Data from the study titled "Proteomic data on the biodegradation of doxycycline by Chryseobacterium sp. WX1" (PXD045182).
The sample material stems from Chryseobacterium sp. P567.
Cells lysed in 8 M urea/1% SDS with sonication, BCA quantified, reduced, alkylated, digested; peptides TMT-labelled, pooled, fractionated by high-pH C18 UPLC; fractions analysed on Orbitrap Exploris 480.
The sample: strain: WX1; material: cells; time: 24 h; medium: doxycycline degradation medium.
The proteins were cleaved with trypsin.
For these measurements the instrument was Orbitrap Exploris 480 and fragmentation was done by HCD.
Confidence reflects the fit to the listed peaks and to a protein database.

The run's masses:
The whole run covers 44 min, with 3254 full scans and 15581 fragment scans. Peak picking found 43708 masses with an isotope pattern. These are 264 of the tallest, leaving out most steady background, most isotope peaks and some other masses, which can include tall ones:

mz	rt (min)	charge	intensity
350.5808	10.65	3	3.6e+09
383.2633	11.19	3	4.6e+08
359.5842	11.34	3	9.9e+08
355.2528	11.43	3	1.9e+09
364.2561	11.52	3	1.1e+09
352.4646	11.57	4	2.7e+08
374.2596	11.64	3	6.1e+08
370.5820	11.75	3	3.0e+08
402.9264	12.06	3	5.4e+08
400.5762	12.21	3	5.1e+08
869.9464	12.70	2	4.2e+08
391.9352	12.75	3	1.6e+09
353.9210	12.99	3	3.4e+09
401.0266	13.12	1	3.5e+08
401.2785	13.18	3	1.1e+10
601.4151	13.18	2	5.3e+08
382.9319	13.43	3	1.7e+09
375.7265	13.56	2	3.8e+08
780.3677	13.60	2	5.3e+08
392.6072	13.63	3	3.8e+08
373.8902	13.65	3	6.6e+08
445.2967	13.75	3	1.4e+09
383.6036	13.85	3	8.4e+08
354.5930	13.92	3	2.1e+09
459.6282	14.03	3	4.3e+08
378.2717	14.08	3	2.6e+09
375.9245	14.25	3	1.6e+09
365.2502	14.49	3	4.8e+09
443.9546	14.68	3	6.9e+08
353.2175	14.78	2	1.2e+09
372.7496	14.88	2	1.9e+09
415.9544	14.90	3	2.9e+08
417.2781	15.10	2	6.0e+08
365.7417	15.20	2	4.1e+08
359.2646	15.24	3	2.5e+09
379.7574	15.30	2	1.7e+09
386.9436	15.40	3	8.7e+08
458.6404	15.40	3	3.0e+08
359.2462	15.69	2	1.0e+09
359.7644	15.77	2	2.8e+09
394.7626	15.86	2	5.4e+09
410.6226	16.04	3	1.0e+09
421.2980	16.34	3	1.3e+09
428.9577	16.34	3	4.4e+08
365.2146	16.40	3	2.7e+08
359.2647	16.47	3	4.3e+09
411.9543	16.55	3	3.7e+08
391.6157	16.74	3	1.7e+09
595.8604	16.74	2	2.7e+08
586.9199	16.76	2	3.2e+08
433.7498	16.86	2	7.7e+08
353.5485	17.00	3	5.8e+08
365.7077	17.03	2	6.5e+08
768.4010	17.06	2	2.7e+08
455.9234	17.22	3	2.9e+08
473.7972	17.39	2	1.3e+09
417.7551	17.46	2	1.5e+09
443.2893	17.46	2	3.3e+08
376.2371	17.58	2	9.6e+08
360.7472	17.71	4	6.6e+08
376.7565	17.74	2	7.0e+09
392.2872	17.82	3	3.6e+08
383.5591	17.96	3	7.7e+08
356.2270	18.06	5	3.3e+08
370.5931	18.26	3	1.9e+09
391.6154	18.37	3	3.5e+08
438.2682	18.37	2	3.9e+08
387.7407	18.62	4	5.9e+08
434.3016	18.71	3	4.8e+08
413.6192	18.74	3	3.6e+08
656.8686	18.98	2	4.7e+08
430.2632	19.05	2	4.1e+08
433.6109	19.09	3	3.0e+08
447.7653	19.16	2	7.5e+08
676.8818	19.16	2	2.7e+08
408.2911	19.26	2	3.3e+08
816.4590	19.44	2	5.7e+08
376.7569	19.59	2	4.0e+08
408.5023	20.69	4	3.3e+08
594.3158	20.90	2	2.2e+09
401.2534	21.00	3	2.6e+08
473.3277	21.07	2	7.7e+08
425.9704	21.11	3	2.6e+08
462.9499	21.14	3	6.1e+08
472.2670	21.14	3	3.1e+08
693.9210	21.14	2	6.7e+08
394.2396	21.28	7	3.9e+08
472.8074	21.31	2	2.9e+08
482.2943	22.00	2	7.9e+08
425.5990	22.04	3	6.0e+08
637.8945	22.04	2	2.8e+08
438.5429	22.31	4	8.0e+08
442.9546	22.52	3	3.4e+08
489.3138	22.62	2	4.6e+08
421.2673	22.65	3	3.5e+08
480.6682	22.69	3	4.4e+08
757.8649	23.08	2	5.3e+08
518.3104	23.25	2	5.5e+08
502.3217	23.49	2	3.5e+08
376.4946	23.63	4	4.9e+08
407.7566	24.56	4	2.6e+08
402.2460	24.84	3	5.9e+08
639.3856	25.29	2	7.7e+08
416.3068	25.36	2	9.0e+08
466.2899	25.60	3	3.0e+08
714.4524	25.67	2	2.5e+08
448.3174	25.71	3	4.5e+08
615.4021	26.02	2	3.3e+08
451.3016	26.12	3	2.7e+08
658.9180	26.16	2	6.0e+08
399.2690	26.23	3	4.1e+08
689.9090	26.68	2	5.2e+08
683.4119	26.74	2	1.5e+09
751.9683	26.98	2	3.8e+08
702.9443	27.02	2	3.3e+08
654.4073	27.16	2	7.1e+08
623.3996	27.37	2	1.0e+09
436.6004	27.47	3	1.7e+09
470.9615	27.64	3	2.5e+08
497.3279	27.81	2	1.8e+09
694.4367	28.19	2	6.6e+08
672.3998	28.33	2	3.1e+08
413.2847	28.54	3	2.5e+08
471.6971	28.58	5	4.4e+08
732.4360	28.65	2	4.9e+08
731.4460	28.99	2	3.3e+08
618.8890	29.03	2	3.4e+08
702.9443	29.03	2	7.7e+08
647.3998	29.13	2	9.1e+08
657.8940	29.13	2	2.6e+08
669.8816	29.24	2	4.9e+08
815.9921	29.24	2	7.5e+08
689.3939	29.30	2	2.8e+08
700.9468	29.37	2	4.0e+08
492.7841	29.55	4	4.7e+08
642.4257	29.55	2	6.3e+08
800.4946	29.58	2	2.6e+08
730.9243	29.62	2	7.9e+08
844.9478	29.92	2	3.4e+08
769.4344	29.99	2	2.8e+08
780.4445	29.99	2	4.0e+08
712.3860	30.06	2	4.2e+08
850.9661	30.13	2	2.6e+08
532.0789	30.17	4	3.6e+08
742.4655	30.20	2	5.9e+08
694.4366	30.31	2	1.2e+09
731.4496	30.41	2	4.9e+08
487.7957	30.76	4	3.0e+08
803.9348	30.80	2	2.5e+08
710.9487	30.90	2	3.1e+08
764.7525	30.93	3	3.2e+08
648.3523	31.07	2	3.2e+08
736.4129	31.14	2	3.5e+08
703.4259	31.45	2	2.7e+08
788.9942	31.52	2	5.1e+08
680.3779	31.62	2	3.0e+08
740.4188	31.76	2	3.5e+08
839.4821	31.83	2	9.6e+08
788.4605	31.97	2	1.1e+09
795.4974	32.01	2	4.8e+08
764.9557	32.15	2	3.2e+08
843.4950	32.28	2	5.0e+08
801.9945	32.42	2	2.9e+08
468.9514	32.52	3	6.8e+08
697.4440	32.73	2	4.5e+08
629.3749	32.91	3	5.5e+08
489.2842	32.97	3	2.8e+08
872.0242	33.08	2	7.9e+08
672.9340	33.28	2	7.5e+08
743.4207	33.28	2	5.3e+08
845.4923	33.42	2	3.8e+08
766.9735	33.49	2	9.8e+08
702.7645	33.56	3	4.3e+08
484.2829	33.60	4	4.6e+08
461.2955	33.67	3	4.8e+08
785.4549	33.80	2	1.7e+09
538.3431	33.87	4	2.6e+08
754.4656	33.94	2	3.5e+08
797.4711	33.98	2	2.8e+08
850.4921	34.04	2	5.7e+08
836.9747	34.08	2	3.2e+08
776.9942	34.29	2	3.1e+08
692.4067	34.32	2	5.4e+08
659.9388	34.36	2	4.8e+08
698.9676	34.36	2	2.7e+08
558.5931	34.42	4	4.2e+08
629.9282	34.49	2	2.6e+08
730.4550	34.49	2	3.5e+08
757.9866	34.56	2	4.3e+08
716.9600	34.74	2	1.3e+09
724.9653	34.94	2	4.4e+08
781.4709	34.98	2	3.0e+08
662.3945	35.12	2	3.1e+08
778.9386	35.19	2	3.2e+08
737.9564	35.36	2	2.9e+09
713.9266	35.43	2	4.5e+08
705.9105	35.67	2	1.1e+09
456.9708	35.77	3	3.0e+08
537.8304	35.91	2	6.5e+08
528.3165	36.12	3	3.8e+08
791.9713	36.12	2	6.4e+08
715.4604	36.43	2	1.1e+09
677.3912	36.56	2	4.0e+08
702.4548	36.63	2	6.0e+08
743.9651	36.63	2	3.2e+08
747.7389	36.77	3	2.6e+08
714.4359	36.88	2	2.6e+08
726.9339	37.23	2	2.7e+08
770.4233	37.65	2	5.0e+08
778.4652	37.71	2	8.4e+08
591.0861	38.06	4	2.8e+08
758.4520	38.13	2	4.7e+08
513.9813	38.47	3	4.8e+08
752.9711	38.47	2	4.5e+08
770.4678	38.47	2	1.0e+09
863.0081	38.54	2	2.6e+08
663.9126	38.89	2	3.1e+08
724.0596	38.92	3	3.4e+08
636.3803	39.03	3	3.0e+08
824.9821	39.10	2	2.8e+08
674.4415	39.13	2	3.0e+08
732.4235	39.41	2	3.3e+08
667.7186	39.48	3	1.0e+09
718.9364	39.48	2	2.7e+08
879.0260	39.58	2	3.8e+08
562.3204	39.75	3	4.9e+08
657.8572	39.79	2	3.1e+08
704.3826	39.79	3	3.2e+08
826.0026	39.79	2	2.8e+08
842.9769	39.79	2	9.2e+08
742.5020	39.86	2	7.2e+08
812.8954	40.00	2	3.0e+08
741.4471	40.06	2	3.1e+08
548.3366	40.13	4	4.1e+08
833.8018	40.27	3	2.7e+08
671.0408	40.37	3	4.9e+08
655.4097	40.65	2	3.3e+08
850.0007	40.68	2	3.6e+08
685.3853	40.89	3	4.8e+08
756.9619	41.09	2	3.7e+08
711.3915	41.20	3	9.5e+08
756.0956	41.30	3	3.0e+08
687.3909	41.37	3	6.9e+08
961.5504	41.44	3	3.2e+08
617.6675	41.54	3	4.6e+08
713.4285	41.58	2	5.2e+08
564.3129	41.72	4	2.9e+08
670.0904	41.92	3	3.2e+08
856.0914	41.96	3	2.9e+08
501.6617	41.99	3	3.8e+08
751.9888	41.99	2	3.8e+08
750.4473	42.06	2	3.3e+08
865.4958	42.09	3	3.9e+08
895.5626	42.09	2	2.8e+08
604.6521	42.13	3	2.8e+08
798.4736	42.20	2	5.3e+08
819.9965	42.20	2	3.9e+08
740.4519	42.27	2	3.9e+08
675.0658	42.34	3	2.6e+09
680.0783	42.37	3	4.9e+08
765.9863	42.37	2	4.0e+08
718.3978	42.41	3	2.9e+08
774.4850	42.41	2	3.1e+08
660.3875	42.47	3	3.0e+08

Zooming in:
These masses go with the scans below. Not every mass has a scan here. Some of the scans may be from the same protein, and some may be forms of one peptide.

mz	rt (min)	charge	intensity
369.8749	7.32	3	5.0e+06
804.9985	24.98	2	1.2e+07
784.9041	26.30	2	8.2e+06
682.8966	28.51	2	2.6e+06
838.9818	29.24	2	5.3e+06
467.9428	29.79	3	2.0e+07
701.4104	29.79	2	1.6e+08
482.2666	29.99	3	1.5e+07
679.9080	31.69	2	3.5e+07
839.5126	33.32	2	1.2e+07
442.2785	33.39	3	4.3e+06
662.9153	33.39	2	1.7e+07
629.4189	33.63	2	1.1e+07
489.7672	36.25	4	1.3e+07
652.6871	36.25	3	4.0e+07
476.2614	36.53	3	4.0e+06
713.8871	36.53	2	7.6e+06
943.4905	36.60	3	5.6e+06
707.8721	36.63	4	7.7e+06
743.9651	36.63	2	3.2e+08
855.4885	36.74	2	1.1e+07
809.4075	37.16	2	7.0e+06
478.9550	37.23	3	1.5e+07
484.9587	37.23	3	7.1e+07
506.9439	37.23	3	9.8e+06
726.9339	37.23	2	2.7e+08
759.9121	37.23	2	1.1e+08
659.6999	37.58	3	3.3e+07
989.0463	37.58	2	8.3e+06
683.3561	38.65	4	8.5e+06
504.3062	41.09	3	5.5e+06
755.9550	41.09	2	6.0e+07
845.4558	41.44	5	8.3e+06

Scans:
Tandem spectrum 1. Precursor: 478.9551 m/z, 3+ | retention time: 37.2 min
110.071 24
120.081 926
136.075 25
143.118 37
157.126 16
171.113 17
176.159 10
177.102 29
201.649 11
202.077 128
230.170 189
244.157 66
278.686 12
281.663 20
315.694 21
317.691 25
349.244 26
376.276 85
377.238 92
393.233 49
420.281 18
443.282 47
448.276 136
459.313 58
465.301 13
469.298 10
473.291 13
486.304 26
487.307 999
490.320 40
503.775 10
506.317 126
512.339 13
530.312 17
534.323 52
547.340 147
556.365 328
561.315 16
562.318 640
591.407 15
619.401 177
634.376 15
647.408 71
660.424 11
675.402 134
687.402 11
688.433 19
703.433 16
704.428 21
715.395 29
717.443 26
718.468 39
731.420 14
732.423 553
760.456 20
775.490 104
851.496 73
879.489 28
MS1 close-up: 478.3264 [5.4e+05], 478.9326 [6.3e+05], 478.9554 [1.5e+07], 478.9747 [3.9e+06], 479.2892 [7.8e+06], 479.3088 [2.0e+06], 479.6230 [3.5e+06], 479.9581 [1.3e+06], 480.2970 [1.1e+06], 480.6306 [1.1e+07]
Possible peptides:
1) (+229.16)-FANLGFPT(-18.01)K(+229.16) | strong
From: Fe-S cluster assembly protein SufD (sufD, A0A411DU65, Chryseobacterium indologenes)
Matched peaks:
376.28 → y1
459.31 → y2
556.37 → y3
278.69 → y3^2
703.43 → y4
760.46 → y5
377.24 → b1
448.28 → b2
562.32 → b3
675.40 → b4
732.42 → b5
879.49 → b6
715.40 → b5-NH3
349.24 → a1
420.28 → a2
534.32 → a3
647.41 → a4
704.43 → a5
851.50 → a6
143.12 → internal-LG-CO
171.11 → internal-LG
120.08 → immonium F
230.17 → cleaved tag

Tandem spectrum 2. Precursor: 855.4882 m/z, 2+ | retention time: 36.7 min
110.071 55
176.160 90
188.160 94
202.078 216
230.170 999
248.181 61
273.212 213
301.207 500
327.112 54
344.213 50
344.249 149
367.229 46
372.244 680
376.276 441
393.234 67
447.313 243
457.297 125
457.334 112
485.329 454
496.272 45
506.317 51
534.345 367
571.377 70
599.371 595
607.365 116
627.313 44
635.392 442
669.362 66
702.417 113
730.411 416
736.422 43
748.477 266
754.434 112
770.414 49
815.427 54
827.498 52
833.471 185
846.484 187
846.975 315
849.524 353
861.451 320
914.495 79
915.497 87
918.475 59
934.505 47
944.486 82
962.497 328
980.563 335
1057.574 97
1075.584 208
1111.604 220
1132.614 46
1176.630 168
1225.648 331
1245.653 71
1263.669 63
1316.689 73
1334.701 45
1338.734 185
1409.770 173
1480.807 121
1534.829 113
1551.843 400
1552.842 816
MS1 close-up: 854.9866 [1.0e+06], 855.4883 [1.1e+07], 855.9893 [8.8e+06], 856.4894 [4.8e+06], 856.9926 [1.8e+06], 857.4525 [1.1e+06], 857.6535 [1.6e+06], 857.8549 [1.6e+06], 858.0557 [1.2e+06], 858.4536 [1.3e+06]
Possible peptides:
1) (+229.16)-AALNMMTLTSAK(+229.16) | very strong
From: a variant or close relative of Oxidoreductase (AOB46_16735, A0A0N0ZT67, Chryseobacterium indologenes)
Matched peaks:
376.28 → y1
447.31 → y2
534.35 → y3
635.39 → y4
748.48 → y5
849.52 → y6
980.56 → y7
1111.60 → y8
1225.65 → y9
1338.73 → y10
1409.77 → y11
301.21 → b1
372.24 → b2
485.33 → b3
599.37 → b4
730.41 → b5
861.45 → b6
962.50 → b7
1075.58 → b8
1176.63 → b9
1263.67 → b10
1334.70 → b11
944.49 → b7-H2O
1057.57 → b8-H2O
1245.65 → b10-H2O
1316.69 → b11-H2O
273.21 → a1
344.25 → a2
457.33 → a3
571.38 → a4
702.42 → a5
934.51 → a7
846.48 → precursor-H2O^2
846.98 → precursor-NH3^2
230.17 → cleaved tag

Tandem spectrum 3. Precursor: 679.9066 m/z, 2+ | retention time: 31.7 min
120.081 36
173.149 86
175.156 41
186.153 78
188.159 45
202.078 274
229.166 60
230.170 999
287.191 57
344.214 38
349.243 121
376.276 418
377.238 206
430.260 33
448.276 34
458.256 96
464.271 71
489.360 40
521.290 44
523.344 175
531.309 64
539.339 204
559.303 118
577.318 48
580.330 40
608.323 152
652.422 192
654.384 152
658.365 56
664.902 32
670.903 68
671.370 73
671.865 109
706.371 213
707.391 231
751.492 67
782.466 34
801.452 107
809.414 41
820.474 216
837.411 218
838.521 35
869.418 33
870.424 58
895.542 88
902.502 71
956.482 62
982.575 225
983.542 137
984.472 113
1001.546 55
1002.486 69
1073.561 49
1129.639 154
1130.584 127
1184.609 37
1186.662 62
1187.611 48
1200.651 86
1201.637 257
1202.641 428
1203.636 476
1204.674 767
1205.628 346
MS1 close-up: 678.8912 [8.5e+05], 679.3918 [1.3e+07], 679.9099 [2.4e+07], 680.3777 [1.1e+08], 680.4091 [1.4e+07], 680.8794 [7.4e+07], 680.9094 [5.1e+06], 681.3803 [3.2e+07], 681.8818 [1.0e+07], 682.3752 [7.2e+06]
Possible peptides:
1) (+229.16)-FSGSVLYK(+229.16) | very strong
From: TonB-dependent receptor (EU348_07110, A0A411DKR3, Chryseobacterium indologenes)
Matched peaks:
376.28 → y1
539.34 → y2
652.42 → y3
751.49 → y4
838.52 → y5
895.54 → y6
448.28 → y6^2
982.58 → y7
377.24 → b1
464.27 → b2
521.29 → b3
608.32 → b4
707.39 → b5
820.47 → b6
983.54 → b7
349.24 → a1
580.33 → a4
670.90 → precursor-H2O^2
120.08 → immonium F
230.17 → cleaved tag

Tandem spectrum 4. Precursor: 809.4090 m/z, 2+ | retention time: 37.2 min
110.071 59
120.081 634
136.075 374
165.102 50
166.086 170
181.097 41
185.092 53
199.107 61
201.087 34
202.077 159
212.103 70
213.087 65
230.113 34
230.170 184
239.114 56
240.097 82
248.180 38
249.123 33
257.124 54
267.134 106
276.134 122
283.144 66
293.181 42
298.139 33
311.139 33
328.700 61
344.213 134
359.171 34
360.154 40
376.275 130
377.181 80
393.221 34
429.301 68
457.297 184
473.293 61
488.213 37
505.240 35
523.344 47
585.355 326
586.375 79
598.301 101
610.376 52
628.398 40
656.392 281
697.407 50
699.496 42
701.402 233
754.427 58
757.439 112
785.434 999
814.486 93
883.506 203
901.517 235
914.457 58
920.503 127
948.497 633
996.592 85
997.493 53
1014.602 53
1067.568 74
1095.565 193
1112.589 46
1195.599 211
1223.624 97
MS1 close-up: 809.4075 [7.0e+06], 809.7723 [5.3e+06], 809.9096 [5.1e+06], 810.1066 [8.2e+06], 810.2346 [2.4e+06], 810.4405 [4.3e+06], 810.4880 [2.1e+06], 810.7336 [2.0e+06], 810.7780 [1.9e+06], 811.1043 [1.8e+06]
Possible peptides:
1) (+229.16)-NIQAEYFQQTF | very strong
From: histidine kinase (EU348_08015, A0A411DLB2, Chryseobacterium indologenes)
Matched peaks:
166.09 → y1
267.13 → y2
344.21 → b1
457.30 → b2
585.36 → b3
656.39 → b4
785.43 → b5
948.50 → b6
1095.57 → b7
1223.62 → b8
249.12 → y2-H2O
377.18 → y3-H2O
505.24 → y4-H2O
429.30 → a2
628.40 → a4
757.44 → a5
920.50 → a6
1067.57 → a7
201.09 → internal-AE
212.10 → internal-QT-H2O
230.11 → internal-QT
257.12 → internal-QQ
276.13 → internal-FQ
283.14 → internal-YF-CO
311.14 → internal-YF
120.08 → immonium F
136.08 → immonium Y
230.17 → cleaved tag

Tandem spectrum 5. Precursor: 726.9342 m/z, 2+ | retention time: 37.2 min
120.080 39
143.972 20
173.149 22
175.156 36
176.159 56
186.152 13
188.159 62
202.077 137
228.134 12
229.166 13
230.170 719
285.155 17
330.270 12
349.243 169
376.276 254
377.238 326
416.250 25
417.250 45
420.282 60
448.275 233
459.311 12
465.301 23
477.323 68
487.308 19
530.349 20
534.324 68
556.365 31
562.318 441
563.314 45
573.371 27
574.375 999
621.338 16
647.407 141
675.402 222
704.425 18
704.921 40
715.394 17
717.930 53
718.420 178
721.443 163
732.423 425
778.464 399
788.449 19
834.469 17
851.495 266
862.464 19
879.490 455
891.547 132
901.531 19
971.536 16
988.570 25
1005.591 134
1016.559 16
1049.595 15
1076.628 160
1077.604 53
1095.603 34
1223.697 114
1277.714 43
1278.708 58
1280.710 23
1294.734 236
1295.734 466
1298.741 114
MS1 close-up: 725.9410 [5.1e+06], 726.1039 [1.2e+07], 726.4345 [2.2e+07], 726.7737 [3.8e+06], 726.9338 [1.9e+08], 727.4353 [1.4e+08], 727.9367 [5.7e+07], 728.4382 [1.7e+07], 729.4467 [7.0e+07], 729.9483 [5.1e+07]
Relative to scan 1, the neutral mass is about 18.01 Da heavier. Recurring here: that scan's b1, b2, b3, b4, b5, b6 and y1. Shifted by that mass: that scan's y2 to 477.32, y3 to 574.38, y4 to 721.44, y5 to 778.46.
Possible peptides:
1) (+229.16)-FANLGFPTK(+229.16) | very strong
From: Fe-S cluster assembly protein SufD (sufD, A0A411DU65, Chryseobacterium indologenes)
Matched peaks:
376.28 → y1
477.32 → y2
574.38 → y3
721.44 → y4
778.46 → y5
891.55 → y6
1005.59 → y7
1076.63 → y8
377.24 → b1
448.28 → b2
562.32 → b3
675.40 → b4
732.42 → b5
879.49 → b6
459.31 → y2-H2O
556.37 → y3-H2O
988.57 → y7-NH3
715.39 → b5-NH3
862.46 → b6-NH3
349.24 → a1
420.28 → a2
534.32 → a3
647.41 → a4
704.43 → a5
851.50 → a6
717.93 → precursor-H2O^2
718.42 → precursor-NH3^2
228.13 → internal-NL
285.16 → internal-NLG
120.08 → immonium F
230.17 → cleaved tag

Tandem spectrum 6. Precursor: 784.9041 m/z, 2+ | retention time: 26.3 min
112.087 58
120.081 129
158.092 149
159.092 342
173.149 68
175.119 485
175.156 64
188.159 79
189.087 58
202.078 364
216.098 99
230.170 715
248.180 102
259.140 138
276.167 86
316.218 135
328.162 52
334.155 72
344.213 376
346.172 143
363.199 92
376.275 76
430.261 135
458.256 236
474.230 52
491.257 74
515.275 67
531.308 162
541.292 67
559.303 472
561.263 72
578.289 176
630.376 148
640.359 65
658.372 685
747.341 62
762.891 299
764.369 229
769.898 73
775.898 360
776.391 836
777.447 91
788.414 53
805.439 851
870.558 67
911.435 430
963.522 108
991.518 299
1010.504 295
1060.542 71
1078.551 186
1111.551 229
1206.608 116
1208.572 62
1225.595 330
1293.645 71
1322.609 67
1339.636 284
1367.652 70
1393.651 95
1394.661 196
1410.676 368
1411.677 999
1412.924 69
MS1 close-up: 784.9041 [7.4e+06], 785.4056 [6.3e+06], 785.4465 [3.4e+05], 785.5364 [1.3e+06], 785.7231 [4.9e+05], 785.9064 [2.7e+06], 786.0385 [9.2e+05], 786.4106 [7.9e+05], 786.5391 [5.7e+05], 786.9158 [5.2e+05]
Possible peptides:
1) (+229.16)-NNTVFWSQSTR | very strong
From: histidine kinase (EU348_08015, A0A411DLB2, Chryseobacterium indologenes)
Matched peaks:
175.12 → y1
276.17 → y2
363.20 → y3
491.26 → y4
578.29 → y5
764.37 → y6
911.44 → y7
1010.50 → y8
1111.55 → y9
1225.60 → y10
344.21 → b1
458.26 → b2
559.30 → b3
658.37 → b4
805.44 → b5
991.52 → b6
1078.55 → b7
1206.61 → b8
1293.65 → b9
158.09 → y1-NH3
259.14 → y2-NH3
346.17 → y3-NH3
474.23 → y4-NH3
561.26 → y5-NH3
747.34 → y6-NH3
1208.57 → y10-NH3
541.29 → b3-H2O
640.36 → b4-H2O
788.41 → b5-NH3
1060.54 → b7-H2O
316.22 → a1
430.26 → a2
531.31 → a3
630.38 → a4
777.45 → a5
963.52 → a6
775.90 → precursor-H2O^2
776.39 → precursor-NH3^2
189.09 → internal-ST
216.10 → internal-NT
334.16 → internal-FW
112.09 → immonium R-NH3
120.08 → immonium F
159.09 → immonium W
230.17 → cleaved tag

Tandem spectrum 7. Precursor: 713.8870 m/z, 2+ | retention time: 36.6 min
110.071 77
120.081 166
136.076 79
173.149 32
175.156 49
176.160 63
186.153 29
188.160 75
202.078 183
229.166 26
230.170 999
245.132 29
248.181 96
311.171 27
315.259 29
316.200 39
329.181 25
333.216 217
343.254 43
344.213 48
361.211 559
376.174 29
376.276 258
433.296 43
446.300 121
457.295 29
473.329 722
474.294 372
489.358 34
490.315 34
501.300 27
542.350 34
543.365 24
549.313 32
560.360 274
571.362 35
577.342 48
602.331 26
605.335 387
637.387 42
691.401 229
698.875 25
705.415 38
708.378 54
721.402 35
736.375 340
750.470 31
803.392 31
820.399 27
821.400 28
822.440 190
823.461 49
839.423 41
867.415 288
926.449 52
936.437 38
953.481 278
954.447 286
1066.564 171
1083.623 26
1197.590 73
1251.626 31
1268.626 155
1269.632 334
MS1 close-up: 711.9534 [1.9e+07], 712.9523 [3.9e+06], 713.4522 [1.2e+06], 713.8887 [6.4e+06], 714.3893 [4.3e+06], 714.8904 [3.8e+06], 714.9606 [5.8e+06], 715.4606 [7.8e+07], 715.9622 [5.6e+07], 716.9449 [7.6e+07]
Possible peptides:
1) (+229.16)-MIMMMSPK(+229.16) | very strong
From: Translation initiation factor IF-3 (infC, A0A1Z3W0L9, Chryseobacterium indologenes)
Matched peaks:
376.28 → y1
473.33 → y2
560.36 → y3
691.40 → y4
822.44 → y5
953.48 → y6
1066.56 → y7
361.21 → b1
474.29 → b2
605.34 → b3
736.38 → b4
867.42 → b5
954.45 → b6
542.35 → y3-H2O
936.44 → b6-H2O
333.22 → a1
446.30 → a2
577.34 → a3
708.38 → a4
839.42 → a5
926.45 → a6
245.13 → internal-IM
376.17 → internal-IMM
230.17 → cleaved tag

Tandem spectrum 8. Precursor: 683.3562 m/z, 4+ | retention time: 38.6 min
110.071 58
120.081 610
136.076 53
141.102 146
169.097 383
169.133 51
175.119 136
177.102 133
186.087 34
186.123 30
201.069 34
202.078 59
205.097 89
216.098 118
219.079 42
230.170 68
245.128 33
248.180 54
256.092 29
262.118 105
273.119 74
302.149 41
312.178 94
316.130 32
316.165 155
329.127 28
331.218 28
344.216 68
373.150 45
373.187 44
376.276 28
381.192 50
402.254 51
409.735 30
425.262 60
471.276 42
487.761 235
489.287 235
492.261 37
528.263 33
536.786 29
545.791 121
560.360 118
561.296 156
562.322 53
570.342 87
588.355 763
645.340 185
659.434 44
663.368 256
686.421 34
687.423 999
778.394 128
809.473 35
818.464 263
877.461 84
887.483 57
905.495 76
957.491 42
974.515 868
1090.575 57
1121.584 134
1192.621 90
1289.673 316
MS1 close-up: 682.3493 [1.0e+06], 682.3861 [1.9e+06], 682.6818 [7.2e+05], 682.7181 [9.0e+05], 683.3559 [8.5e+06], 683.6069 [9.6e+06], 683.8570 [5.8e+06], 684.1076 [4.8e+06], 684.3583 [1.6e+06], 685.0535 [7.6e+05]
Possible peptides:
1) (+229.16)-TASVVMSQGFGFPAFPVDTHIHR | very strong
From: Endonuclease III (nth, A0A411DRX6, Chryseobacterium indologenes)
Matched peaks:
175.12 → y1
312.18 → y2
425.26 → y3
562.32 → y4
663.37 → y5
778.39 → y6
877.46 → y7
974.52 → y8
487.76 → y8^2
1121.58 → y9
561.30 → y9^2
1192.62 → y10
1289.67 → y11
645.34 → y11^2
331.22 → b1
402.25 → b2
489.29 → b3
588.36 → b4
687.42 → b5
818.46 → b6
905.50 → b7
1090.58 → b9
381.19 → y6-NH3^2
957.49 → y8-NH3
471.28 → b3-H2O
570.34 → b4-H2O
887.48 → b7-H2O
560.36 → a4
141.10 → internal-PA-CO
169.10 → internal-PA
177.10 → internal-GF-CO
186.09 → internal-QG
201.07 → internal-MS-H2O
205.10 → internal-GF
216.10 → internal-SQ
219.08 → internal-MS
245.13 → internal-FP
262.12 → internal-GFG
273.12 → internal-SQG
302.15 → internal-GFP
316.17 → internal-FPA
373.19 → internal-GFPA
110.07 → immonium H
120.08 → immonium F
230.17 → cleaved tag

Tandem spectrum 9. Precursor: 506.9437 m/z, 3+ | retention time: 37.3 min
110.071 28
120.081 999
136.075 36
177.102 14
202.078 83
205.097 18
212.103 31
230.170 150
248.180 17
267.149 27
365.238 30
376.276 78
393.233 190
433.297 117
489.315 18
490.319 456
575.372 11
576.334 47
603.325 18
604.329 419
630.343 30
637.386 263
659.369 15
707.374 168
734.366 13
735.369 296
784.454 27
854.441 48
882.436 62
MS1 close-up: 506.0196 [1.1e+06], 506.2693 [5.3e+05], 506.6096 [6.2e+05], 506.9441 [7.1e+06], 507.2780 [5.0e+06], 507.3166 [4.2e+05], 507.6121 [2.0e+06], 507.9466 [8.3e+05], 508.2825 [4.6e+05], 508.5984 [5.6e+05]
Possible peptides:
1) (+229.16)-YPNMFFGGK(+229.16) | very strong
From: Cupin-like domain-containing protein (EU348_19335, A0A411DS56, Chryseobacterium indologenes)
Matched peaks:
376.28 → y1
433.30 → y2
490.32 → y3
637.39 → y4
784.45 → y5
393.23 → b1
604.33 → b3
735.37 → b4
882.44 → b5
365.24 → a1
576.33 → a3
707.37 → a4
854.44 → a5
177.10 → internal-FG-CO
205.10 → internal-FG
212.10 → internal-PN
120.08 → immonium F
136.08 → immonium Y
230.17 → cleaved tag

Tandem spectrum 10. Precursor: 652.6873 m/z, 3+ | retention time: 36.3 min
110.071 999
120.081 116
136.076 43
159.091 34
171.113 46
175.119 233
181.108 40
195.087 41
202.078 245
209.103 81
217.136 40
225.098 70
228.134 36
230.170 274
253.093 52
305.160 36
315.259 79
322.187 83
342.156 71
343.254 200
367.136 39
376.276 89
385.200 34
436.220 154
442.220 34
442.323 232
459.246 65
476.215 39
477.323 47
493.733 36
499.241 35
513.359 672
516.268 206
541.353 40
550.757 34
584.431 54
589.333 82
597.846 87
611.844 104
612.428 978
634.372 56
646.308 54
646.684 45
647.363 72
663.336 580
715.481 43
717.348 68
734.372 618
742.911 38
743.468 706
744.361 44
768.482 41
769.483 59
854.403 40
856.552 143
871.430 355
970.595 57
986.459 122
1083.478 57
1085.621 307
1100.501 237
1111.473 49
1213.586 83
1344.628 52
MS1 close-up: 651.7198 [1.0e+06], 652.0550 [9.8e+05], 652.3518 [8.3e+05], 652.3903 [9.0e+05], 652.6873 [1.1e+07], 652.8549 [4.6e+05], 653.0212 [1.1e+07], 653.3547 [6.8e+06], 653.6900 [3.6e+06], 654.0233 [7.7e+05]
Possible peptides:
1) (+229.16)-IVAVMINDHAFGHFR | very strong
From: inorganic diphosphatase (EU348_21660, A0A411DTH3, Chryseobacterium indologenes)
Matched peaks:
175.12 → y1
322.19 → y2
459.25 → y3
516.27 → y4
663.34 → y5
734.37 → y6
871.43 → y7
436.22 → y7^2
986.46 → y8
493.73 → y8^2
1100.50 → y9
550.76 → y9^2
1213.59 → y10
1344.63 → y11
343.25 → b1
442.32 → b2
513.36 → b3
612.43 → b4
743.47 → b5
856.55 → b6
970.60 → b7
1085.62 → b8
611.84 → b9^2
647.36 → b10^2
305.16 → y2-NH3
442.22 → y3-NH3
499.24 → y4-NH3
646.31 → y5-NH3
717.35 → y6-NH3
854.40 → y7-NH3
1083.48 → y9-NH3
315.26 → a1
584.43 → a4
646.68 → precursor-H2O^3
171.11 → internal-VA
181.11 → internal-HA-CO
195.09 → internal-GH
209.10 → internal-HA
225.10 → internal-DH-CO
228.13 → internal-IN
253.09 → internal-DH
342.16 → internal-FGH
367.14 → internal-NDH
110.07 → immonium H
120.08 → immonium F
230.17 → cleaved tag

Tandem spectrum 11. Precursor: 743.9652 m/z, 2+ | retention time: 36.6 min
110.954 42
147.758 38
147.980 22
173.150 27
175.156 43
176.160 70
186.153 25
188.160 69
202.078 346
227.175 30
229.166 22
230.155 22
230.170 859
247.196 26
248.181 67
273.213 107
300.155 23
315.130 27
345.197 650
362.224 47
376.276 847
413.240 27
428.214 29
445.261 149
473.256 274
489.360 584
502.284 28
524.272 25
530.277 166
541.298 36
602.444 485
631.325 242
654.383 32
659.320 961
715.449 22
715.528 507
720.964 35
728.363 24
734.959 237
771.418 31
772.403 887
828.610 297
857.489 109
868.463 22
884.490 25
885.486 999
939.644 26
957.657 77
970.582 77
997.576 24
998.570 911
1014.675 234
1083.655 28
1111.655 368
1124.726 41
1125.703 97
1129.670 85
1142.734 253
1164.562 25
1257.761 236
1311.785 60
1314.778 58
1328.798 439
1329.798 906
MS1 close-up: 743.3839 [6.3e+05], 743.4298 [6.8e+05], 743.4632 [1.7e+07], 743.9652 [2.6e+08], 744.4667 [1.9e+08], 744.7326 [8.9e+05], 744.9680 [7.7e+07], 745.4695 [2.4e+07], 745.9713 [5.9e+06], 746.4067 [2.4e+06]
Possible peptides:
1) (+229.16)-DQGEILLLK(+229.16) | very strong
From: Translation initiation factor IF-3 (infC, A0A1Z3W0L9, Chryseobacterium indologenes)
Matched peaks:
376.28 → y1
489.36 → y2
602.44 → y3
715.53 → y4
828.61 → y5
957.66 → y6
1014.68 → y7
1142.73 → y8
345.20 → b1
473.26 → b2
530.28 → b3
659.32 → b4
772.40 → b5
885.49 → b6
998.57 → b7
1111.66 → b8
939.64 → y6-H2O
1124.73 → y8-H2O
1125.70 → y8-NH3
868.46 → b6-NH3
445.26 → a2
502.28 → a3
631.33 → a4
857.49 → a6
970.58 → a7
1083.66 → a8
734.96 → precursor-H2O^2
227.18 → internal-IL
300.16 → internal-GEI
315.13 → internal-QGE
413.24 → internal-GEIL
428.21 → internal-QGEI
230.17 → cleaved tag

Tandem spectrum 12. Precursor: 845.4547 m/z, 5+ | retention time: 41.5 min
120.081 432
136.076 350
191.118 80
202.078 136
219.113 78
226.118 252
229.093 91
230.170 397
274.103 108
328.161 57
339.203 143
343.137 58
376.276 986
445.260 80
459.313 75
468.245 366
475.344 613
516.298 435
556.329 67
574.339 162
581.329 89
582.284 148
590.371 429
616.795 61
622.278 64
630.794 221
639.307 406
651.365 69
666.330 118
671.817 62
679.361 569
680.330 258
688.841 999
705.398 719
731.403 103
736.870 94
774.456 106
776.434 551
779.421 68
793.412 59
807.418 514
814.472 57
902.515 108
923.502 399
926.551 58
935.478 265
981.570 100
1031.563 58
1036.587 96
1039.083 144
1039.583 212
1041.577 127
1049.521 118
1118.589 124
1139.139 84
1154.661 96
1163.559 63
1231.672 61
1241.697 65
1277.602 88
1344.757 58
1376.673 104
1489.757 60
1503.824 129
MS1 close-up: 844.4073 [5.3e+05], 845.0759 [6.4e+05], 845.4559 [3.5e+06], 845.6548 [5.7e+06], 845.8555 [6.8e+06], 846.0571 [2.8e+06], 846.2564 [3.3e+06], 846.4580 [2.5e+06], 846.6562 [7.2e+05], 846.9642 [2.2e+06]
Possible peptides:
1) (+229.16)-TNAYQQNNNVLLSEGASIDTK(+229.16)PQLEIFADDVK(+229.16) | very strong
From: Fe-S cluster assembly protein SufD (sufD, A0A411DU65, Chryseobacterium indologenes)
Matched peaks:
376.28 → y1
475.34 → y2
590.37 → y3
705.40 → y4
776.43 → y5
923.50 → y6
1036.59 → y7
1503.82 → y11
981.57 → y13^2
1039.08 → y14^2
1139.14 → y16^2
445.26 → b2
516.30 → b3
679.36 → b4
807.42 → b5
935.48 → b6
1049.52 → b7
1163.56 → b8
1277.60 → b9
1376.67 → b10
1489.76 → b11
651.37 → a4
779.42 → a5
191.12 → internal-FA-CO
219.11 → internal-FA
226.12 → internal-PQ
229.09 → internal-NN
274.10 → internal-SEG
328.16 → internal-NNV
339.20 → internal-PQL
343.14 → internal-NNN
459.31 → internal-TK(+229.16)
468.25 → internal-PQLE
556.33 → internal-DTK(+229.16)-H2O
574.34 → internal-DTK(+229.16)
581.33 → internal-PQLEI
120.08 → immonium F
136.08 → immonium Y
230.17 → cleaved tag
1039.58 → y14^2+i

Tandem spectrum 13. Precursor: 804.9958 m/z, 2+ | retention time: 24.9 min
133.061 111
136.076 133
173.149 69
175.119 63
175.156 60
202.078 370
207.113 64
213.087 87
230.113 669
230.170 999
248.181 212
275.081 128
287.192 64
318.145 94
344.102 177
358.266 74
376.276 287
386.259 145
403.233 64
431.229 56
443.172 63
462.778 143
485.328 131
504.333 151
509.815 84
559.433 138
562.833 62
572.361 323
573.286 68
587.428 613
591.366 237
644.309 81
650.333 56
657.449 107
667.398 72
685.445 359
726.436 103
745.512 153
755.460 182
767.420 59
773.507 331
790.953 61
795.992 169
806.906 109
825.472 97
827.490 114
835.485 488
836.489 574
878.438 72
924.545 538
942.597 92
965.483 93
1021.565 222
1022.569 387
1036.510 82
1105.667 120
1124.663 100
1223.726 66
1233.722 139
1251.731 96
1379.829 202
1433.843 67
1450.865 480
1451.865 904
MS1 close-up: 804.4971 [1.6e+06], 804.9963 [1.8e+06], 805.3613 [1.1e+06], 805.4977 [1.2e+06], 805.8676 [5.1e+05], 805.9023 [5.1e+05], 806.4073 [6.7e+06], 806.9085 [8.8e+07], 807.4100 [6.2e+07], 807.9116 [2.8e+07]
Possible peptides:
1) (+229.16)-K(+229.16)WPAYQK(+229.16) via the M+1 peak | very strong
From: Cupin-like domain-containing protein (EU348_19335, A0A411DS56, Chryseobacterium indologenes)
Matched peaks:
376.28 → y1
504.33 → y2
667.40 → y3
835.49 → y5
1021.57 → y6
587.43 → b1
773.51 → b2
358.27 → y1-H2O
559.43 → a1
745.51 → a2
136.08 → immonium Y
230.17 → cleaved tag
836.49 → y5+i
1022.57 → y6+i

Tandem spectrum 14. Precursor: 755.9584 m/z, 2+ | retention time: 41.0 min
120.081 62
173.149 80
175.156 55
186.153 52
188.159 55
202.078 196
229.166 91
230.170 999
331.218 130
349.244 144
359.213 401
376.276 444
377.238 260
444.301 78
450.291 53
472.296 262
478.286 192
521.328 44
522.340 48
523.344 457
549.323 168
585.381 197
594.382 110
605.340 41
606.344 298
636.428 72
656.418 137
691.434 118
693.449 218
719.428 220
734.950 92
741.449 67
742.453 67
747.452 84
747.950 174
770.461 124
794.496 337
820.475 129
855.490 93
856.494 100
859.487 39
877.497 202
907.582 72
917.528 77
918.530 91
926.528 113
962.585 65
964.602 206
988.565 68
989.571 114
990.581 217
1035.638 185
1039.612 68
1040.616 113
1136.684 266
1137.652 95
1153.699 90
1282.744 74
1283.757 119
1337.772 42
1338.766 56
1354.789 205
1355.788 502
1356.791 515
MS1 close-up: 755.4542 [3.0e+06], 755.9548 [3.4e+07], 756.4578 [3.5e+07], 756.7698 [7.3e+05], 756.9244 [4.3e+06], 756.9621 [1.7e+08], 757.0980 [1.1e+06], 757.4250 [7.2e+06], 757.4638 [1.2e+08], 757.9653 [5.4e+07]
Possible peptides:
1) (+229.16)-EILANFAFK(+229.16) | very strong
From: TonB-dependent receptor (EU348_07110, A0A411DKR3, Chryseobacterium indologenes)
Matched peaks:
376.28 → y1
523.34 → y2
594.38 → y3
741.45 → y4
855.49 → y5
926.53 → y6
1039.61 → y7
359.21 → b1
472.30 → b2
585.38 → b3
656.42 → b4
770.46 → b5
917.53 → b6
988.57 → b7
331.22 → a1
444.30 → a2
120.08 → immonium F
230.17 → cleaved tag
856.49 → y5+i

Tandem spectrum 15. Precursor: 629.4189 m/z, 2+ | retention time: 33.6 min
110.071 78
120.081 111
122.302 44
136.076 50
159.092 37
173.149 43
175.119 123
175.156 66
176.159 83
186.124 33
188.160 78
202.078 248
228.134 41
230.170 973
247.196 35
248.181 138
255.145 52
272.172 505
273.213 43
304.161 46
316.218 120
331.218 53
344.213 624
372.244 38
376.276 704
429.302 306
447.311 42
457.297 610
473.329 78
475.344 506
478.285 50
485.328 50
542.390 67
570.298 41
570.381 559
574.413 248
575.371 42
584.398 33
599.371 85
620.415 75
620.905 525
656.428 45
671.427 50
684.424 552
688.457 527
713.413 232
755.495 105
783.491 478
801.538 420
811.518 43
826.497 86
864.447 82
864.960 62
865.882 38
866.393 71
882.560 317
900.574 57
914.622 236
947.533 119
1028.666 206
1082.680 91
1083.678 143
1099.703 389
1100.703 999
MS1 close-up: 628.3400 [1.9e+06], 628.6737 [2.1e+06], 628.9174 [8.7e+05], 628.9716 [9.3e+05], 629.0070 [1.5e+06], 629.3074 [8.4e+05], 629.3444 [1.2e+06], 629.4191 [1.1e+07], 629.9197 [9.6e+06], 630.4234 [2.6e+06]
Possible peptides:
1) (+229.16)-NLLNVVK(+229.16) | strong
From: Glycosyltransferase family 1 protein (EU348_22300, A0A411DTU4, Chryseobacterium indologenes)
Matched peaks:
376.28 → y1
475.34 → y2
574.41 → y3
688.46 → y4
801.54 → y5
914.62 → y6
344.21 → b1
457.30 → b2
570.38 → b3
684.42 → b4
783.49 → b5
882.56 → b6
671.43 → y4-NH3
316.22 → a1
429.30 → a2
542.39 → a3
656.43 → a4
755.50 → a5
620.42 → precursor-H2O^2
620.91 → precursor-NH3^2
228.13 → internal-LN
230.17 → cleaved tag

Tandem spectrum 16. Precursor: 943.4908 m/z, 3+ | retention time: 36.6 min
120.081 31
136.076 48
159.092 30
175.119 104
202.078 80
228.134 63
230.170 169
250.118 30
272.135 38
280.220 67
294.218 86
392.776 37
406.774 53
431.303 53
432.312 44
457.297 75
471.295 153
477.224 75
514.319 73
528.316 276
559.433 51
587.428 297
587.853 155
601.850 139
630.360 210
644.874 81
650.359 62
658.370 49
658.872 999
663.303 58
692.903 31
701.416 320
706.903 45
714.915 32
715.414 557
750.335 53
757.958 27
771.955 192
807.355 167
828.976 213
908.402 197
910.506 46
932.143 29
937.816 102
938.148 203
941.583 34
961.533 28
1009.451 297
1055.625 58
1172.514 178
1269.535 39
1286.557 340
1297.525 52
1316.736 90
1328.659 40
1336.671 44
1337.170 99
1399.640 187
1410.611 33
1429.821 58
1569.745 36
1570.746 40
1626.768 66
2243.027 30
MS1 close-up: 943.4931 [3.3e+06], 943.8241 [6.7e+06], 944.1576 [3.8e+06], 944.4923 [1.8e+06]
Possible peptides:
1) (+229.16)-K(+229.16)PQENFGGIINYTTGSWGMNR | very strong
From: TonB-dependent receptor (EU348_07110, A0A411DKR3, Chryseobacterium indologenes)
Matched peaks:
175.12 → y1
477.22 → y4
663.30 → y5
750.34 → y6
807.36 → y7
908.40 → y8
1009.45 → y9
1172.51 → y10
1286.56 → y11
1399.64 → y12
1569.75 → y14
1626.77 → y15
587.43 → b1
294.22 → b1^2
406.77 → b3^2
941.58 → b4
471.30 → b4^2
1055.63 → b5
528.32 → b5^2
601.85 → b6^2
630.36 → b7^2
1316.74 → b8
658.87 → b8^2
1429.82 → b9
715.41 → b9^2
771.96 → b10^2
828.98 → b11^2
910.51 → b12^2
272.14 → y2-NH3
1269.54 → y11-NH3
650.36 → b8-NH3^2
706.90 → b9-NH3^2
559.43 → a1
937.82 → precursor-NH3^3
228.13 → internal-IN
120.08 → immonium F
136.08 → immonium Y
159.09 → immonium W
230.17 → cleaved tag
938.15 → precursor-NH3^3+i
1570.75 → y14+i

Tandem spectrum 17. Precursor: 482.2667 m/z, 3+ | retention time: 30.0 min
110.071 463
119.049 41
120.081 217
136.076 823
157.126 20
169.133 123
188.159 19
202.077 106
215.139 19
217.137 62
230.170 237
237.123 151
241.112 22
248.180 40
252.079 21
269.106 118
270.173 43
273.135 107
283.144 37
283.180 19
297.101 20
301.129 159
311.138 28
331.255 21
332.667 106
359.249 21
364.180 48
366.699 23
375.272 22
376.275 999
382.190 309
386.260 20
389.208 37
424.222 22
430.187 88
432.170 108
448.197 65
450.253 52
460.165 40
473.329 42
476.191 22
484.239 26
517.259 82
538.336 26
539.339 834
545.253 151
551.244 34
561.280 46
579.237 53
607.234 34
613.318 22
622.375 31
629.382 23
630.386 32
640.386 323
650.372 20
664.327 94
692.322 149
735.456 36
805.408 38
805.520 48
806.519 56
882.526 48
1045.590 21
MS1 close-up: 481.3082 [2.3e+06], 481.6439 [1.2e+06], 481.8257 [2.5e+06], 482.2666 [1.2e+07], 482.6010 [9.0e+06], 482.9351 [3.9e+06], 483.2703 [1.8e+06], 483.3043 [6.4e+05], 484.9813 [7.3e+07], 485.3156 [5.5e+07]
Possible peptides:
1) LMHYFLTYK(+229.16) | very strong
From: inorganic diphosphatase (EU348_21660, A0A411DTH3, Chryseobacterium indologenes)
Matched peaks:
376.28 → y1
539.34 → y2
270.17 → y2^2
640.39 → y3
382.19 → b3
545.25 → b4
692.32 → b5
805.41 → b6
359.25 → y1-NH3
622.38 → y3-H2O
735.46 → y4-H2O
882.53 → y5-H2O
1045.59 → y6-H2O
364.18 → b3-H2O
217.14 → a2
517.26 → a4
664.33 → a5
215.14 → internal-LT
241.11 → internal-MH-CO
269.11 → internal-MH
273.14 → internal-HY-CO
283.14 → internal-YF-CO
301.13 → internal-HY
311.14 → internal-YF
424.22 → internal-YFL
432.17 → internal-MHY
448.20 → internal-HYF
561.28 → internal-HYFL
579.24 → internal-MHYF
110.07 → immonium H
120.08 → immonium F
136.08 → immonium Y
230.17 → cleaved tag

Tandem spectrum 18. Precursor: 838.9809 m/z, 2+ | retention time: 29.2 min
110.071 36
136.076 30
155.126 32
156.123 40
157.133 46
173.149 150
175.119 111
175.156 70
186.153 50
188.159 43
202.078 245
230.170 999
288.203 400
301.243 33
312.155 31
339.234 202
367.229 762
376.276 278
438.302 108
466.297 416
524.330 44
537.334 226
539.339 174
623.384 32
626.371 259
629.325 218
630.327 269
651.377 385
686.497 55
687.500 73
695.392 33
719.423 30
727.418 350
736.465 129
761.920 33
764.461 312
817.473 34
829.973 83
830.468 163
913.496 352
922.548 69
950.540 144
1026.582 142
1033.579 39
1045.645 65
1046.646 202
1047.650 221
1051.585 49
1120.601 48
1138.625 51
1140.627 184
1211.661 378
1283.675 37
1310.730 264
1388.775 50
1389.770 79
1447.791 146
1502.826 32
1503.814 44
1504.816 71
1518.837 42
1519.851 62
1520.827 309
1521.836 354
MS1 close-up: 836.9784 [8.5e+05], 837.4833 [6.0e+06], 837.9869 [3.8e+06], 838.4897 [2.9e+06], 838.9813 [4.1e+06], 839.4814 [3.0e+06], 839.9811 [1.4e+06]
Possible peptides:
1) (+229.16)-HVANLWTSYK(+229.16) | very strong
From: TonB-dependent receptor (EU348_07110, A0A411DKR3, Chryseobacterium indologenes)
Matched peaks:
376.28 → y1
539.34 → y2
626.37 → y3
727.42 → y4
913.50 → y5
1026.58 → y6
1140.63 → y7
1211.66 → y8
1310.73 → y9
367.23 → b1
466.30 → b2
537.33 → b3
651.38 → b4
764.46 → b5
950.54 → b6
1051.59 → b7
1138.63 → b8
1033.58 → b7-H2O
1120.60 → b8-H2O
1283.68 → b9-H2O
339.23 → a1
438.30 → a2
623.38 → a4
736.47 → a5
922.55 → a6
829.97 → precursor-H2O^2
830.47 → precursor-NH3^2
110.07 → immonium H
136.08 → immonium Y
230.17 → cleaved tag

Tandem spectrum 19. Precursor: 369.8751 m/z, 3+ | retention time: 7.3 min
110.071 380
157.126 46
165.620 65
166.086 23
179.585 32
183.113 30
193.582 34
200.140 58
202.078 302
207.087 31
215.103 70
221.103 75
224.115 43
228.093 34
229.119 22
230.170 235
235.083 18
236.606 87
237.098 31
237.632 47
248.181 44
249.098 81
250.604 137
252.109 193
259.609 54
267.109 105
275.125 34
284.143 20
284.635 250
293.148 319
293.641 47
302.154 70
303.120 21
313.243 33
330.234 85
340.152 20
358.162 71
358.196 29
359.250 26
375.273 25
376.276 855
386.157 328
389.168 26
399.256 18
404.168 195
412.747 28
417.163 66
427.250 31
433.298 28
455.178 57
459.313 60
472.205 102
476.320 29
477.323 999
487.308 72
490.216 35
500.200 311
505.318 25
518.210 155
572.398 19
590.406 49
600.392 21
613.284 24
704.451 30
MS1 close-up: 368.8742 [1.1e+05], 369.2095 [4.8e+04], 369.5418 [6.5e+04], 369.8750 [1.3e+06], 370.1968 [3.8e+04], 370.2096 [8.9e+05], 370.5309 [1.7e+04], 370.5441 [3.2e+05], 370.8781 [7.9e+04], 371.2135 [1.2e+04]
Possible peptides:
1) EHHNITK(+229.16) | very strong
From: Fe-S cluster assembly protein SufD (sufD, A0A411DU65, Chryseobacterium indologenes)
Matched peaks:
376.28 → y1
477.32 → y2
590.41 → y3
704.45 → y4
267.11 → b2
404.17 → b3
518.21 → b4
259.61 → b4^2
359.25 → y1-NH3
459.31 → y2-H2O
572.40 → y3-H2O
412.75 → y5-NH3^2
249.10 → b2-H2O
386.16 → b3-H2O
193.58 → b3-H2O^2
500.20 → b4-H2O
250.60 → b4-H2O^2
613.28 → b5-H2O
358.16 → b6-NH3^2
490.22 → a4
224.12 → internal-HN-CO
252.11 → internal-HN
275.13 → internal-HH
389.17 → internal-HHN
110.07 → immonium H
230.17 → cleaved tag

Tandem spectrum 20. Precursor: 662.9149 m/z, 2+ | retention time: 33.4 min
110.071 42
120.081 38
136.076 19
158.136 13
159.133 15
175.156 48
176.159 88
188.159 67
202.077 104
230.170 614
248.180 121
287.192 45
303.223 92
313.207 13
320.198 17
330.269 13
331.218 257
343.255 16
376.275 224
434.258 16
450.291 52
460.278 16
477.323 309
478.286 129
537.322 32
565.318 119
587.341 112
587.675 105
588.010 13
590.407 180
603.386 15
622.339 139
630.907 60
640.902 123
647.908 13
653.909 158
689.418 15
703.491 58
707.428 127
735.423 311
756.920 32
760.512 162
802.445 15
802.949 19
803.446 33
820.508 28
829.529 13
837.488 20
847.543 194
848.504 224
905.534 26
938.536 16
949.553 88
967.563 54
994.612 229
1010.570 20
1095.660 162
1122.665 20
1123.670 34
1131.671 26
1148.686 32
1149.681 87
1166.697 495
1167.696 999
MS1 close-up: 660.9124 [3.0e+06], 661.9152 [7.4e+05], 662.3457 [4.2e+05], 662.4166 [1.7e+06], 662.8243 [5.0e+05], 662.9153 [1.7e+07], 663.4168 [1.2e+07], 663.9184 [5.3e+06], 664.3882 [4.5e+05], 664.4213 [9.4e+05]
Possible peptides:
1) (+229.16)-TFSGLITK(+229.16) | very strong
From: Oxidoreductase (AOB46_16735, A0A0N0ZT67, Chryseobacterium indologenes)
Matched peaks:
376.28 → y1
477.32 → y2
590.41 → y3
703.49 → y4
760.51 → y5
847.54 → y6
994.61 → y7
331.22 → b1
478.29 → b2
565.32 → b3
622.34 → b4
735.42 → b5
848.50 → b6
949.55 → b7
829.53 → y6-H2O
460.28 → b2-H2O
303.22 → a1
450.29 → a2
537.32 → a3
707.43 → a5
820.51 → a6
653.91 → precursor-H2O^2
120.08 → immonium F
230.17 → cleaved tag

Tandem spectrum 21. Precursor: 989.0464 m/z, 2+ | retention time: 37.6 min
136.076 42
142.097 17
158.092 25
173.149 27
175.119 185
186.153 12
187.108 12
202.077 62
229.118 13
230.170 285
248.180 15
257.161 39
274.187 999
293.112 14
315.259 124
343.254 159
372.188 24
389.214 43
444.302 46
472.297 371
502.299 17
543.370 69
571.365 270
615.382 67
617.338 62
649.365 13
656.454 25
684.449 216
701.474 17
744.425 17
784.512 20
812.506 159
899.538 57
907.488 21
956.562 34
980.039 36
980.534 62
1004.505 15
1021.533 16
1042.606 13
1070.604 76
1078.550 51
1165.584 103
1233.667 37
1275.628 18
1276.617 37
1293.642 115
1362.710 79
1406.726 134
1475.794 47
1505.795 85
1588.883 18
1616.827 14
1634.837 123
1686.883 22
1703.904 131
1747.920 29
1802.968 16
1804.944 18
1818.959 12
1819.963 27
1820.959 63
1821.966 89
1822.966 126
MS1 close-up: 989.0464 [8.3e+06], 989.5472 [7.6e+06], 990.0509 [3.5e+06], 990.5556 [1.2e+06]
Possible peptides:
1) (+229.16)-IEVIQSGNYELIDVR | very strong
From: Rhodanese-like domain-containing protein (EU348_16500, A0A411DQU1, Chryseobacterium indologenes)
Matched peaks:
175.12 → y1
274.19 → y2
389.21 → y3
502.30 → y4
615.38 → y5
744.43 → y6
907.49 → y7
1021.53 → y8
1078.55 → y9
1165.58 → y10
1293.64 → y11
1406.73 → y12
1505.80 → y13
1634.84 → y14
343.25 → b1
472.30 → b2
571.37 → b3
684.45 → b4
812.51 → b5
899.54 → b6
956.56 → b7
1070.60 → b8
1233.67 → b9
1362.71 → b10
1475.79 → b11
1588.88 → b12
1703.90 → b13
1802.97 → b14
158.09 → y1-NH3
257.16 → y2-NH3
372.19 → y3-NH3
1004.51 → y8-NH3
1275.63 → y11-H2O
1276.62 → y11-NH3
1616.83 → y14-H2O
1686.88 → b13-NH3
315.26 → a1
444.30 → a2
543.37 → a3
656.45 → a4
784.51 → a5
1042.61 → a8
980.04 → precursor-H2O^2
980.53 → precursor-NH3^2
229.12 → internal-EV
293.11 → internal-YE
136.08 → immonium Y
230.17 → cleaved tag

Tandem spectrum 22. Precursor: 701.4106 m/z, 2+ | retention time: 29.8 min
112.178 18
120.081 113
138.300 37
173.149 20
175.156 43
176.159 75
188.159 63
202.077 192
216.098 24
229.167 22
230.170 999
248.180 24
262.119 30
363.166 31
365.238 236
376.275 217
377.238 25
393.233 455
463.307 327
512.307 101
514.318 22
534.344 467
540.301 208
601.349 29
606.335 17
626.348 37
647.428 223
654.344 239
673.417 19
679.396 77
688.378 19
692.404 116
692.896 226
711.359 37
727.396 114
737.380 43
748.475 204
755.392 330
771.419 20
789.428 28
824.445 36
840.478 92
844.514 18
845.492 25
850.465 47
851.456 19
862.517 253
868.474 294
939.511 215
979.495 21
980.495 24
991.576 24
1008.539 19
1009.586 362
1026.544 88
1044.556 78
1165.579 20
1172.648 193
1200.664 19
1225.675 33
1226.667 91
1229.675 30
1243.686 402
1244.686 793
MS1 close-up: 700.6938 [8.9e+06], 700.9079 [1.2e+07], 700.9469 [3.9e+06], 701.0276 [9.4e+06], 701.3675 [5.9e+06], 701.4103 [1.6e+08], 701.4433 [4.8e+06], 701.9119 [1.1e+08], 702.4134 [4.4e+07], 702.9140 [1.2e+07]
Possible peptides:
1) (+229.16)-YFNTIASK(+229.16) | very strong
From: Fe-S cluster assembly protein SufD (sufD, A0A411DU65, Chryseobacterium indologenes)
Matched peaks:
376.28 → y1
463.31 → y2
534.34 → y3
647.43 → y4
748.48 → y5
862.52 → y6
1009.59 → y7
393.23 → b1
540.30 → b2
654.34 → b3
755.39 → b4
868.47 → b5
939.51 → b6
1026.54 → b7
844.51 → y6-H2O
845.49 → y6-NH3
991.58 → y7-H2O
737.38 → b4-H2O
850.47 → b5-H2O
851.46 → b5-NH3
1008.54 → b7-H2O
365.24 → a1
512.31 → a2
626.35 → a3
727.40 → a4
840.48 → a5
692.40 → precursor-H2O^2
692.90 → precursor-NH3^2
216.10 → internal-NT
262.12 → internal-FN
363.17 → internal-FNT
120.08 → immonium F
230.17 → cleaved tag

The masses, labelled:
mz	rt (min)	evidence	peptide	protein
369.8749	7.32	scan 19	EHHNITK(+229.16)	sufD
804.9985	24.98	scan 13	(+229.16)-K(+229.16)WPAYQK(+229.16) via the M+1 peak	Cupin-like domain-containing protein (A0A411DS56)
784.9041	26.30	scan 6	(+229.16)-NNTVFWSQSTR	histidine kinase (A0A411DLB2)
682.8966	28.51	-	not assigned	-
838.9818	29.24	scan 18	(+229.16)-HVANLWTSYK(+229.16)	TonB-dependent receptor (A0A411DKR3)
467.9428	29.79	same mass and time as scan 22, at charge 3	(+229.16)-YFNTIASK(+229.16)	sufD
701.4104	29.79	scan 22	(+229.16)-YFNTIASK(+229.16)	sufD
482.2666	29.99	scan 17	LMHYFLTYK(+229.16)	inorganic diphosphatase (A0A411DTH3)
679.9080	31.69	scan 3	(+229.16)-FSGSVLYK(+229.16)	TonB-dependent receptor (A0A411DKR3)
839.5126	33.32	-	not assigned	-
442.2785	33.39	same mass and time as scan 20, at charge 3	(+229.16)-TFSGLITK(+229.16)	Oxidoreductase (A0A0N0ZT67)
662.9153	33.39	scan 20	(+229.16)-TFSGLITK(+229.16)	Oxidoreductase (A0A0N0ZT67)
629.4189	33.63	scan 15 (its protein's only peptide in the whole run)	(+229.16)-NLLNVVK(+229.16)	Glycosyltransferase family 1 protein (A0A411DTU4) (rests on one peptide)
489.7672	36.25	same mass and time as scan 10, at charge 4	(+229.16)-IVAVMINDHAFGHFR	inorganic diphosphatase (A0A411DTH3)
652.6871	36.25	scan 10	(+229.16)-IVAVMINDHAFGHFR	inorganic diphosphatase (A0A411DTH3)
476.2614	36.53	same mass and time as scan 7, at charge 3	(+229.16)-MIMMMSPK(+229.16)	infC
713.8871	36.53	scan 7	(+229.16)-MIMMMSPK(+229.16)	infC
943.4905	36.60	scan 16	(+229.16)-K(+229.16)PQENFGGIINYTTGSWGMNR	TonB-dependent receptor (A0A411DKR3)
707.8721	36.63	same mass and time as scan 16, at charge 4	(+229.16)-K(+229.16)PQENFGGIINYTTGSWGMNR	TonB-dependent receptor (A0A411DKR3)
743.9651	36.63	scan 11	(+229.16)-DQGEILLLK(+229.16)	infC
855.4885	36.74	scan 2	(+229.16)-AALNMMTLTSAK(+229.16)	a variant or close relative of Oxidoreductase (A0A0N0ZT67)
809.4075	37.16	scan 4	(+229.16)-NIQAEYFQQTF	histidine kinase (A0A411DLB2)
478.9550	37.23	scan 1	(+229.16)-FANLGFPT(-18.01)K(+229.16)	sufD
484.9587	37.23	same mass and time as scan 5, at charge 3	(+229.16)-FANLGFPTK(+229.16)	sufD
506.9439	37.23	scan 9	(+229.16)-YPNMFFGGK(+229.16)	Cupin-like domain-containing protein (A0A411DS56)
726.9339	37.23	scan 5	(+229.16)-FANLGFPTK(+229.16)	sufD
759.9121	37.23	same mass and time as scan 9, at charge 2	(+229.16)-YPNMFFGGK(+229.16)	Cupin-like domain-containing protein (A0A411DS56)
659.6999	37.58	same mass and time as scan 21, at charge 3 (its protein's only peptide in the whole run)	(+229.16)-IEVIQSGNYELIDVR	Rhodanese-like domain-containing protein (A0A411DQU1) (rests on one peptide)
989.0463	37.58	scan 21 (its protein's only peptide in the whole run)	(+229.16)-IEVIQSGNYELIDVR	Rhodanese-like domain-containing protein (A0A411DQU1) (rests on one peptide)
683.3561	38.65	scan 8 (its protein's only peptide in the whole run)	(+229.16)-TASVVMSQGFGFPAFPVDTHIHR	nth (rests on one peptide)
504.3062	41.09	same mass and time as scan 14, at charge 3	(+229.16)-EILANFAFK(+229.16)	TonB-dependent receptor (A0A411DKR3)
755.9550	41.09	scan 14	(+229.16)-EILANFAFK(+229.16)	TonB-dependent receptor (A0A411DKR3)
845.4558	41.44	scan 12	(+229.16)-TNAYQQNNNVLLSEGASIDTK(+229.16)PQLEIFADDVK(+229.16)	sufD

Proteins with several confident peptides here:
- Scans 1, 5, 12, 19 and 22: 4 peptides of Fe-S cluster assembly protein SufD (sufD, A0A411DU65, Chryseobacterium indologenes). These scans cover residues 34-42, 66-72, 128-135 and 337-368 of its 435 residues.
- Scans 2 and 20: 2 peptides of Oxidoreductase (AOB46_16735, A0A0N0ZT67, Chryseobacterium indologenes) or of its close relatives.
- Scans 3, 14, 16 and 18: 4 peptides of TonB-dependent receptor (EU348_07110, A0A411DKR3, Chryseobacterium indologenes). These scans cover residues 160-180, 220-227, 624-633 and 707-715 of its 716 residues.
- Scans 4 and 6: 2 peptides of histidine kinase (EU348_08015, A0A411DLB2, Chryseobacterium indologenes). These scans cover residues 163-173 and 432-442 of its 1308 residues.
- Scans 7 and 11: 2 peptides of Translation initiation factor IF-3 (infC, A0A1Z3W0L9, Chryseobacterium indologenes). These scans cover residues 145-153 and 175-182 of its 186 residues.
- Scans 9 and 13: 2 peptides of Cupin-like domain-containing protein (EU348_19335, A0A411DS56, Chryseobacterium indologenes). These scans cover residues 38-44 and 128-136 of its 293 residues.
- Scans 10 and 17: 2 peptides of inorganic diphosphatase (EU348_21660, A0A411DTH3, Chryseobacterium indologenes). These scans cover residues 131-145 and 158-166 of its 203 residues.